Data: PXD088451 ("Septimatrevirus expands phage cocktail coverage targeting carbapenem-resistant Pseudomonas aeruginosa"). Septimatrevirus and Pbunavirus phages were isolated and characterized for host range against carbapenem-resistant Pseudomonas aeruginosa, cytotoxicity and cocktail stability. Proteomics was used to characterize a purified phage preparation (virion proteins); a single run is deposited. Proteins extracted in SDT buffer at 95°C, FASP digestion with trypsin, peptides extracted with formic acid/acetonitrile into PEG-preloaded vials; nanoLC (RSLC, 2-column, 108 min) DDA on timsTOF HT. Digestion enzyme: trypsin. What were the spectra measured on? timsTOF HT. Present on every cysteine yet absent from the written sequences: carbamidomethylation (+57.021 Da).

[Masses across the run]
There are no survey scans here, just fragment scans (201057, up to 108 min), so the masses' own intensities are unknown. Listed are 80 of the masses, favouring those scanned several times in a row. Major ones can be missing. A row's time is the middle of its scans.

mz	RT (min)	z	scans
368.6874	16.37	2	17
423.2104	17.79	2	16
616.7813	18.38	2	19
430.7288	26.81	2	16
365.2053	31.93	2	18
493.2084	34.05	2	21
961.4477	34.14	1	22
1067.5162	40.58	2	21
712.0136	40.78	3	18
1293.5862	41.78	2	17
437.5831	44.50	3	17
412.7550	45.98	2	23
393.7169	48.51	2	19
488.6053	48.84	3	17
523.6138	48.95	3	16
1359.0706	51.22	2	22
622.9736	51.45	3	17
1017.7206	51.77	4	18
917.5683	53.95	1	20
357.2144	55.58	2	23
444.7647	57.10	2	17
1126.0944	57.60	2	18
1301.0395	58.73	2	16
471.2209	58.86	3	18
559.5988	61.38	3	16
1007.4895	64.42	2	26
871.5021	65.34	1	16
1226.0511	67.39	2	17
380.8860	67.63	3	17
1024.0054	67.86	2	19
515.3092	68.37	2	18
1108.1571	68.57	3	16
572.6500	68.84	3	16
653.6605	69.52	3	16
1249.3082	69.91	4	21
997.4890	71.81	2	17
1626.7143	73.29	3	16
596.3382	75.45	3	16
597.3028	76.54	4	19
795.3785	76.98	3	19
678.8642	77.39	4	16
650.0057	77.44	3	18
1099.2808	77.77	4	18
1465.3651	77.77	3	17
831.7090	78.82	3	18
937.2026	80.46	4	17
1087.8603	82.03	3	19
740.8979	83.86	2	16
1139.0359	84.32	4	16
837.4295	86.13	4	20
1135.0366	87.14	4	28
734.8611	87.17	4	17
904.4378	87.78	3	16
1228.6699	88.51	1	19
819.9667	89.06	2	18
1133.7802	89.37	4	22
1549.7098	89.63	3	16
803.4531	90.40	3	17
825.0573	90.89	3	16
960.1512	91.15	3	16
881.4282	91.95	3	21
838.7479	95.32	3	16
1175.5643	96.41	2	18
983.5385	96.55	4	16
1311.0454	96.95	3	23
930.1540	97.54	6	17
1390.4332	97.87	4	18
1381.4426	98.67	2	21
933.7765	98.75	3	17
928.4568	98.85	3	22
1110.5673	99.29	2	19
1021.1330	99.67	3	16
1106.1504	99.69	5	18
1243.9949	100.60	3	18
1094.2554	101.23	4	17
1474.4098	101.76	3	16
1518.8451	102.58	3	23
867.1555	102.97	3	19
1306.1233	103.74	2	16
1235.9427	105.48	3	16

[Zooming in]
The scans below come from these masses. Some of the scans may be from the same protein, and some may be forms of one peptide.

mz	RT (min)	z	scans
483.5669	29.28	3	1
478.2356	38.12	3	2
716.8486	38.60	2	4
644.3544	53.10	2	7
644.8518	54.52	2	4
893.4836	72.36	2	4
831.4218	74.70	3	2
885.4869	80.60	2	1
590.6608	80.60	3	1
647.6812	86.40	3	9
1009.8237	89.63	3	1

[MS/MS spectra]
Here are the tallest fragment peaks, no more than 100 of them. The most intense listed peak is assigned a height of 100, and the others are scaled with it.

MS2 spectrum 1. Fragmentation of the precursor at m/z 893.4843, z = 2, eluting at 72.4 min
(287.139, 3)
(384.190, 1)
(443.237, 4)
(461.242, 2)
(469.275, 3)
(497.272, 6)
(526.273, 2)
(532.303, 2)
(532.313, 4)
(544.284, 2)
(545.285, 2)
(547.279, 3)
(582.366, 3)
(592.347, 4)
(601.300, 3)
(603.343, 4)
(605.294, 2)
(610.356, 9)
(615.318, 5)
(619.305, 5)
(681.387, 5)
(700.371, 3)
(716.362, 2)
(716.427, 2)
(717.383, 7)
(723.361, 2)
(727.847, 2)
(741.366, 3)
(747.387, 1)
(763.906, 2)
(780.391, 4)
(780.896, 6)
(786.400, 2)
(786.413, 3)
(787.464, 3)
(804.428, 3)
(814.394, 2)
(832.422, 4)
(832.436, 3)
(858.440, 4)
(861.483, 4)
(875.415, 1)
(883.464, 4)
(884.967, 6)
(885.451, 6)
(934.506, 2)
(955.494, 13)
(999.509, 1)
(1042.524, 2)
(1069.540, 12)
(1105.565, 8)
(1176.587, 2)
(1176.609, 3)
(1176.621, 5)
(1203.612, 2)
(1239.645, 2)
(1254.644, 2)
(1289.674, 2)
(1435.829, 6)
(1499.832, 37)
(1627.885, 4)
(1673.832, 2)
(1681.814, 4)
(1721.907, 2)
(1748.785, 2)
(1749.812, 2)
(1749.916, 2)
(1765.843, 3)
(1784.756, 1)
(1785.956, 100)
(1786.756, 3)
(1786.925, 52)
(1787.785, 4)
Peptide: GTGAPLIAGNM(+15.99)ALAGLASGK - 99%
Assigned peaks: 1785.96 is prec | 1499.83 is y16 | 610.36 is b7 | 1105.57 is y12 | 497.27 is b6 | 884.97 is prec-17^2 | 1435.83 is y16-64 | 681.39 is b8 | 532.31 is y6 | 603.34 is y7 | 861.48 is prec-64^2 | 592.35 is b7-18 | 1627.89 is y18 | 1176.61 is y13 | 287.14 is b4 | 469.28 is a6 | 787.46 is y9 | 716.43 is y8 | 544.28 is y12-18^2 | 1254.64 is b14 | 934.51 is y10 | 1289.67 is y14 | 384.19 is b5 | 999.51 is b11

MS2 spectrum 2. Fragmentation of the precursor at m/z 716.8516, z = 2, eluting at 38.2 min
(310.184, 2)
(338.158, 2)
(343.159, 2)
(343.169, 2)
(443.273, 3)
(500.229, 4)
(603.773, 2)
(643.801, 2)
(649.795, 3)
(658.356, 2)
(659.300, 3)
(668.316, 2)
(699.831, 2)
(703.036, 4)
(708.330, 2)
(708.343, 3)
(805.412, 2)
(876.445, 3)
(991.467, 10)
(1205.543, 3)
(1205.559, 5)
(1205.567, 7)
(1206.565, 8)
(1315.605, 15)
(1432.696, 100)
Peptide: VQDVDAFHDMKK - 99%
Assigned peaks: 1432.70 is prec | 1315.61 is y11-18 | 991.47 is y8 | 1205.56 is y10 | 876.45 is y7 | 343.16 is b3 | 643.80 is b11^2 | 708.33 is prec-17^2 | 805.41 is y6

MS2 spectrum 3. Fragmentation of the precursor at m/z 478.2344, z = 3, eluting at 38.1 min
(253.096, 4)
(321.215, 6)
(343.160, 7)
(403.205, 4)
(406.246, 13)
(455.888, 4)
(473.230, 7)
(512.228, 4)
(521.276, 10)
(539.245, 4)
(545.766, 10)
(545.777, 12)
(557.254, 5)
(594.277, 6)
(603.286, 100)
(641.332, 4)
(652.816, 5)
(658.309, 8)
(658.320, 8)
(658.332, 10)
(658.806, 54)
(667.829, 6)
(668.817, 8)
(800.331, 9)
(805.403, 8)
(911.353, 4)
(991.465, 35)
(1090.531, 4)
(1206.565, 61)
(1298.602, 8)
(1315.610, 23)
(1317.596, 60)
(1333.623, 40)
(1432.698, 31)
Same neutral mass as scan 2, in a different charge state and at about the same time. Shared peaks include scan 2's b3, y6 and y8.
Peptide: VQDVDAFHDMKK - 99%
Assigned peaks: 603.29 is y10^2 | 658.81 is y11-17^2 | 1333.62 is y11 | 991.47 is y8 | 1315.61 is y11-18 | 406.25 is y3 | 521.28 is y4 | 545.77 is y9^2 | 658.33 is y5 | 805.40 is y6 | 658.31 is y11-18^2 | 343.16 is b3 | 594.28 is y10-18^2 | 557.25 is b5 | 403.21 is y6^2 | 512.23 is int HDMK | 539.25 is b5-18 | 1090.53 is y9

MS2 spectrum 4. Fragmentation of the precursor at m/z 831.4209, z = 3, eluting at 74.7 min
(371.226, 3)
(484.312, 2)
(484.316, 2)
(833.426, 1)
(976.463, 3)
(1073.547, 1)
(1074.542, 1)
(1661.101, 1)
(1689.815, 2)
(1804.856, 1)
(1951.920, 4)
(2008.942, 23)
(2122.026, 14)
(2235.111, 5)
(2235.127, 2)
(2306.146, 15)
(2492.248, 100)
Peptide: SVALIGFDYHGMKPTMAVQVGDR - 90%
Assigned peaks: 2492.25 is prec | 2008.94 is y18 | 2306.15 is y21 | 2122.03 is y19 | 2235.11 is y20 | 1951.92 is y17 | 976.46 is y17^2 | 371.23 is b4 | 484.31 is b5 | 1689.82 is y15 | 1804.86 is y16 | 1074.54 is y10 iso1 | 1073.55 is y10

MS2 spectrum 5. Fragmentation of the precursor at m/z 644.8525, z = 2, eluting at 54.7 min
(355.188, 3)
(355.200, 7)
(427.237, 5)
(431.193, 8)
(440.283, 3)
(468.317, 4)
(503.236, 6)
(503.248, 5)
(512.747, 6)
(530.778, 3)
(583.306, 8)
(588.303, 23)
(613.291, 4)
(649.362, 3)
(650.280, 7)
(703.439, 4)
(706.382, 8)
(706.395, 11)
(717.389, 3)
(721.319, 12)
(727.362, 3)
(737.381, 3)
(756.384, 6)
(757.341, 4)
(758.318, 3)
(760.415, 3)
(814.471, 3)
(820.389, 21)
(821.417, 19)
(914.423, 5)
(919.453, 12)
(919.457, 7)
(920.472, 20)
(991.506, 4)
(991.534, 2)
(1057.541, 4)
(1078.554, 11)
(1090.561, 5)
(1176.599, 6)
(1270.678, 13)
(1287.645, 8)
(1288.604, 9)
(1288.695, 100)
Peptide: LPSAVN(+0.98)GPIYTR - 99%
Assigned peaks: 588.30 is y11^2 | 920.47 is y8 | 821.42 is y7 | 1078.55 is y10 | 583.31 is b6 | 706.38 is y6 | 530.78 is y10-18^2 | 737.38 is b8 | 649.36 is y5 | 991.53 is y9

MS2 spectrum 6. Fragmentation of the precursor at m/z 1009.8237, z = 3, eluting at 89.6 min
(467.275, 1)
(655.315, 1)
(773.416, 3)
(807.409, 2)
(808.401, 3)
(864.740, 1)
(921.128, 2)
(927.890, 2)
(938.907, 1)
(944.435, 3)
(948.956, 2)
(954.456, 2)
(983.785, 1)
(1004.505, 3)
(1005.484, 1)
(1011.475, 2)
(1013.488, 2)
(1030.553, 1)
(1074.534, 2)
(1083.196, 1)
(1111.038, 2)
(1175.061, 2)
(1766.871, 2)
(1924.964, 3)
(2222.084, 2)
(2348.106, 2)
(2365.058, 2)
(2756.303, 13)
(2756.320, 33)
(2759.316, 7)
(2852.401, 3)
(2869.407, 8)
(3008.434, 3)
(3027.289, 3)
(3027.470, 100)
Peptide: SALPYFQPDLEGHWLAVSGLDQQN(+0.98)GQR - 35%
Assigned peaks: 3027.47 is prec | 2756.30 is y24 | 2869.41 is y25 | 2852.40 is y25-17 | 1924.96 is b17 | 1175.06 is y21^2 | 1111.04 is y20^2 | 1766.87 is y16 | 807.41 is b7 | 954.46 is b17-17^2

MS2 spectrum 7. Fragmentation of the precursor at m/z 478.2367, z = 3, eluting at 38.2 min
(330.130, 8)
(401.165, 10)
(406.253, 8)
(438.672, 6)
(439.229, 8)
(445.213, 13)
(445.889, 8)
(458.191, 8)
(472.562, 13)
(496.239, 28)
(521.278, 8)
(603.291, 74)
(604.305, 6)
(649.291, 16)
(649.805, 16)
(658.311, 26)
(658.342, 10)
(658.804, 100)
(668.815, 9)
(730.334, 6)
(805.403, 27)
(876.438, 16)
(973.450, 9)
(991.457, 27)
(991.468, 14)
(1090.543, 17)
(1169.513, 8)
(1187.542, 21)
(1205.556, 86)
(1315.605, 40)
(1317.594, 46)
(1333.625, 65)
Same neutral mass as scan 2, in a different charge state and at about the same time. The peaks in common include scan 2's y6, y7, y8 and y10.
Peptide: VQDVDAFHDMKK - 99%
Assigned peaks: 658.80 is y11-17^2 | 1205.56 is y10 | 603.29 is y10^2 | 1333.63 is y11 | 1315.61 is y11-18 | 496.24 is y8^2 | 805.40 is y6 | 658.31 is y11-18^2 | 1187.54 is y10-18 | 1090.54 is y9 | 876.44 is y7 | 991.47 is y8 | 445.21 is y11^3 | 472.56 is prec-17^3 | 401.17 is int DVDA | 658.34 is y5 | 973.45 is y8-18 | 521.28 is y4 | 406.25 is y3 | 458.19 is int QDVD | 330.13 is int DVD

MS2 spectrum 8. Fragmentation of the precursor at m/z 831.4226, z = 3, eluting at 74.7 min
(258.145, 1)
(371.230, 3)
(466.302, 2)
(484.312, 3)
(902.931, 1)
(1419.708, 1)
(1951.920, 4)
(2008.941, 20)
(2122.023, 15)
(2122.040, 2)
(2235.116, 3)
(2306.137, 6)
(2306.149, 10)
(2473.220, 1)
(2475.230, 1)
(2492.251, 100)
Same precursor as scan 4 and at about the same time. Shared peaks include scan 4's b4, b5, y17, y18, y19, y20 and y21.
Peptide: SVALIGFDYHGMKPTMAVQVGDR - 90%
Assigned peaks: 2492.25 is prec | 2008.94 is y18 | 2122.02 is y19 | 2306.14 is y21 | 1951.92 is y17 | 484.31 is b5 | 2235.12 is y20 | 371.23 is b4 | 466.30 is b5-18 | 1419.71 is b13 | 902.93 is y16^2 | 258.15 is b3

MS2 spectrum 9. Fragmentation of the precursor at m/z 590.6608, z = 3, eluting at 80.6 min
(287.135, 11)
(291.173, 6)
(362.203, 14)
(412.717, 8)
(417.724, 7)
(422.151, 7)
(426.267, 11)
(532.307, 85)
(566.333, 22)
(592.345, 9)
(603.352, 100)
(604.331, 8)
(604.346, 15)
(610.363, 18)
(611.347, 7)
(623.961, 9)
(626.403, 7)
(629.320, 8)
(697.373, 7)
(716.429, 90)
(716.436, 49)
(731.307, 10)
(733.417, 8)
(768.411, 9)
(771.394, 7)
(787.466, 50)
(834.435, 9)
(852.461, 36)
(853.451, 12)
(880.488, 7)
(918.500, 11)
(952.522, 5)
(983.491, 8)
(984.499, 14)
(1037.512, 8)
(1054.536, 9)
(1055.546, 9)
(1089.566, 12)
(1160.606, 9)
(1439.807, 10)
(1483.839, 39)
Against scan 1, this peptide measures about 15.99 Da lighter. Recurring here: scan 1's b4, b7, y6, y7, y8 and y9. Shifted by that mass: scan 1's y10 to 918.50, y12 to 1089.57, y13 to 1160.61, y16 to 1483.84.
Peptide: GTGAPLIAGNMALAGLASGK - 90%
Assigned peaks: 603.35 is y7 | 716.43 is y8 | 532.31 is y6 | 787.47 is y9 | 1483.84 is y16 | 852.46 is b10 | 566.33 is int PLIAGN | 610.36 is b7 | 362.20 is y4 | 1089.57 is y12 | 287.14 is b4 | 918.50 is y10 | 1055.55 is b12 iso1 | 592.35 is b7-18 | 1160.61 is y13 | 834.44 is b10-18 | 1054.54 is b12 | 733.42 is y16-18^2 | 1037.51 is b12-17 | 983.49 is b11

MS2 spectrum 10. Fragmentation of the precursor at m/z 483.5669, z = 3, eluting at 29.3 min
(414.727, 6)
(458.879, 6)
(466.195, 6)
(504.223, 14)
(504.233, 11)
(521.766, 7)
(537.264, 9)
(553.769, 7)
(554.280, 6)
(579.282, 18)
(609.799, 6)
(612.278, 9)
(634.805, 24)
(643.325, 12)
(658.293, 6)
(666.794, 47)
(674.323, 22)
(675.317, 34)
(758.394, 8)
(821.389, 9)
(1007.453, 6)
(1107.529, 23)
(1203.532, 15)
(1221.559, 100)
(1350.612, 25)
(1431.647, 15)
Compared with scan 2, the neutral mass is about 15.99 Da heavier. Shifted by that mass: that scan's y6 to 821.39, y8 to 1007.45, y10 to 1221.56.
Peptide: VQDVDAFHDM(+15.99)KK - 99%
Assigned peaks: 1221.56 is y10 | 666.79 is y11-17^2 | 675.32 is y11^2 | 674.32 is y5 | 1203.53 is y10-18 | 504.23 is y8^2 | 537.26 is y4 | 821.39 is y6 | 553.77 is y9^2 | 521.77 is y9-64^2 | 1007.45 is y8

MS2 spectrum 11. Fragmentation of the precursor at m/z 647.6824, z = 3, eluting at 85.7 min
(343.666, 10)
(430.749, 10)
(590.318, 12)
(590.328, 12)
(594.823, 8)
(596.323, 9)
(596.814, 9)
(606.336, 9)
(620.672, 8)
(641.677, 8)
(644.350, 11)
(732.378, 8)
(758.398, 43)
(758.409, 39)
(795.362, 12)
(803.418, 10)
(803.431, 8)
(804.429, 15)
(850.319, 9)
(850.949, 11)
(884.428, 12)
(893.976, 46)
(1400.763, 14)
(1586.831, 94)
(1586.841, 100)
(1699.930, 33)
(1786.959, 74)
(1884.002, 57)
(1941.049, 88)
Peptide: GPSLADLVAKADAAANDTLK - 99%
Assigned peaks: 1586.84 is y16 | 1786.96 is y18 | 1884.00 is y19 | 893.98 is y18^2 | 758.41 is y15^2 | 1699.93 is y17 | 1400.76 is y14 | 590.32 is y5 | 644.35 is y13^2 | 596.81 is b13-17^2 | 596.32 is b13-18^2 | 803.43 is y8 | 594.82 is y12^2 | 641.68 is prec-18^3 | 732.38 is y7

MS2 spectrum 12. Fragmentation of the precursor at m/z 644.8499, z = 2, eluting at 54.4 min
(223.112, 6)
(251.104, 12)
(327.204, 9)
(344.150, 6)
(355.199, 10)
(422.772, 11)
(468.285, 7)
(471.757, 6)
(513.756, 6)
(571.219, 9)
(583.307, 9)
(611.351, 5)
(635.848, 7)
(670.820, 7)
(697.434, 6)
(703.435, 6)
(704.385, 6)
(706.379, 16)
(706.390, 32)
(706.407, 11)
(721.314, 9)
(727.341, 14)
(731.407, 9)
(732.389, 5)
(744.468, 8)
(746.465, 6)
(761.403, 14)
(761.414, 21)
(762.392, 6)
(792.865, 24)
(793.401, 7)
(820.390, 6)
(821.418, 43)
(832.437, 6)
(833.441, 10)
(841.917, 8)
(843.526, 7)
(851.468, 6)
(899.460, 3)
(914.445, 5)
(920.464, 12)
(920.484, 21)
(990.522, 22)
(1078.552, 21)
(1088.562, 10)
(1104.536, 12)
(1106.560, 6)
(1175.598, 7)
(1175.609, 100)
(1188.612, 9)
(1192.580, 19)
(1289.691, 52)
Same precursor as scan 5 and at about the same time. Recurring here: scan 5's b6, y6, y7, y8 and y10.
Peptide: LPSAVN(+0.98)GPIYTR - 85%
Assigned peaks: 1175.61 is y11 | 821.42 is y7 | 706.39 is y6 | 1078.55 is y10 | 920.48 is y8 | 355.20 is int PSAV | 833.44 is b9-17 | 583.31 is b6 | 468.29 is b5 | 635.85 is prec-18^2

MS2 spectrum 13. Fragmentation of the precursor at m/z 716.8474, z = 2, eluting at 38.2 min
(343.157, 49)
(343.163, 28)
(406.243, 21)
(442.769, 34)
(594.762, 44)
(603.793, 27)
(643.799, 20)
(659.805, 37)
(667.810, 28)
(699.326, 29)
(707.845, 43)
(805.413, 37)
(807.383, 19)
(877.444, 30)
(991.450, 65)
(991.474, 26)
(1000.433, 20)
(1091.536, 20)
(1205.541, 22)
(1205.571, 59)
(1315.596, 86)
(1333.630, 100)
The same neutral mass as scan 3, in a different charge state and at about the same time. Shared peaks include that scan's b3, y6, y8 and y11.
Peptide: VQDVDAFHDMKK - 99%
Assigned peaks: 1333.63 is y11 | 1205.57 is y10 | 707.85 is prec-18^2 | 805.41 is y6 | 343.16 is b3 | 991.47 is y8 | 643.80 is b11^2

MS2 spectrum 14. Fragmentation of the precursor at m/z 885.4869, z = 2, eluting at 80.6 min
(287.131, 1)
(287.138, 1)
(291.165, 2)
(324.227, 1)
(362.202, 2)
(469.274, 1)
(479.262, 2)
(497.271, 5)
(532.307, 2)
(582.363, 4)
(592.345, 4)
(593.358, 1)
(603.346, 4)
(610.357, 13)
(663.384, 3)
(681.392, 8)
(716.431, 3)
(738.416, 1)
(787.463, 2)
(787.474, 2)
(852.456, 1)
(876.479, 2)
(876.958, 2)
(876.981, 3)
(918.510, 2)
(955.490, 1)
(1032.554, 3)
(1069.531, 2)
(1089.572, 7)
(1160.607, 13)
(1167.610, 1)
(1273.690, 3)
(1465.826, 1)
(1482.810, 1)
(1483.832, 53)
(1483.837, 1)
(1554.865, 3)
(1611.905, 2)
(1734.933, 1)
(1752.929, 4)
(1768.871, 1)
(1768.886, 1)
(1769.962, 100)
The same neutral mass as scan 9, in a different charge state and at about the same time. The peaks in common include that scan's y6, y7, y8, y9, y10, y12, y13 and y16.
Peptide: GTGAPLIAGNMALAGLASGK - 99%
Assigned peaks: 1769.96 is prec | 1483.83 is y16 | 610.36 is b7 | 1160.61 is y13 | 681.39 is b8 | 1089.57 is y12 | 497.27 is b6 | 603.35 is y7 | 582.36 is a7 | 592.35 is b7-18 | 663.38 is b8-18 | 716.43 is y8 | 1273.69 is y14 | 1554.87 is y17 | 876.98 is prec-18^2 iso1 | 1032.55 is y11 | 362.20 is y4 | 787.46 is y9 | 1611.91 is y18 | 532.31 is y6 | 291.17 is y3 | 479.26 is b6-18 | 876.48 is prec-18^2 | 918.51 is y10 | 876.96 is prec-17^2 | 287.14 is b4 | 852.46 is b10 | 469.27 is a6 | 738.42 is b9 | 1465.83 is y16-18 | 324.23 is int PLI | 1167.61 is b13

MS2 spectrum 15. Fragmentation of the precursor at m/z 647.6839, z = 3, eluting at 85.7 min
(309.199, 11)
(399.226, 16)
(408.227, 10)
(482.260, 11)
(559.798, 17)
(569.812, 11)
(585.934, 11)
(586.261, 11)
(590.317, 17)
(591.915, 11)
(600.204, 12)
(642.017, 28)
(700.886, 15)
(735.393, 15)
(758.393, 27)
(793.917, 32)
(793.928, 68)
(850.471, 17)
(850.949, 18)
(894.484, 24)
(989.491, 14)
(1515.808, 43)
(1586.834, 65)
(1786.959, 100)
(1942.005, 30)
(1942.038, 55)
The same precursor as scan 11 and at about the same time. Shared peaks include that scan's y5, y15^2, y16 and y18.
Peptide: GPSLADLVAKADAAANDTLK - 90%
Assigned peaks: 1786.96 is y18 | 793.93 is y16^2 | 1586.83 is y16 | 1515.81 is y15 | 642.02 is prec-17^3 | 758.39 is y15^2 | 850.47 is y17^2 | 590.32 is y5 | 399.23 is int ADLV | 735.39 is b8-18 | 700.89 is y14^2 | 989.49 is y10 | 569.81 is b12^2 | 408.23 is b5-18

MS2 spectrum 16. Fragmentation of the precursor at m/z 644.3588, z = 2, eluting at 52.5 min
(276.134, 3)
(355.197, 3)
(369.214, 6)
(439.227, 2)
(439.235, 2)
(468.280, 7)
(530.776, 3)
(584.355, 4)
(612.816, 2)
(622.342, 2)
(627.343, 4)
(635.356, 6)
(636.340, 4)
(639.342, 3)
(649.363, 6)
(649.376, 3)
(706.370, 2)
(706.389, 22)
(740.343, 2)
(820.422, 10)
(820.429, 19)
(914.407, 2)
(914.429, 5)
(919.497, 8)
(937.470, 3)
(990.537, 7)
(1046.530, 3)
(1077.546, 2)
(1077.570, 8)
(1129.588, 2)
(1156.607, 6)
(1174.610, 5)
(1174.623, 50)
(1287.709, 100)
Against scan 12, this peptide measures about 0.98 Da lighter. Recurring here: that scan's b5 and y6. Shifted by that mass: that scan's y7 to 820.43, y8 to 919.50, y10 to 1077.57, y11 to 1174.62.
Peptide: LPSAVNGPIYTR - 99%
Assigned peaks: 1287.71 is prec | 1174.62 is y11 | 706.39 is y6 | 820.43 is y7 | 919.50 is y8 | 1077.57 is y10 | 990.54 is y9 | 468.28 is b5 | 635.36 is prec-18^2 | 1156.61 is y11-18 | 369.21 is b4 | 649.36 is y5 | 355.20 is int PSAV | 530.78 is y10-17^2 | 639.34 is b7 | 439.23 is y3

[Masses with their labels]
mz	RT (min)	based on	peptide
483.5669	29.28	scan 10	VQDVDAFHDM(+15.99)KK
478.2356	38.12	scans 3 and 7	VQDVDAFHDMKK
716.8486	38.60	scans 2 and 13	VQDVDAFHDMKK
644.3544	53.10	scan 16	LPSAVNGPIYTR
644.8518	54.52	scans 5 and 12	LPSAVN(+0.98)GPIYTR
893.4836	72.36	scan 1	GTGAPLIAGNM(+15.99)ALAGLASGK
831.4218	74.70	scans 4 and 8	SVALIGFDYHGMKPTMAVQVGDR
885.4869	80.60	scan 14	GTGAPLIAGNMALAGLASGK
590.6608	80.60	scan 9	GTGAPLIAGNMALAGLASGK
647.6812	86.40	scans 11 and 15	GPSLADLVAKADAAANDTLK
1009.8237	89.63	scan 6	SALPYFQPDLEGHWLAVSGLDQQN(+0.98)GQR (only a guess)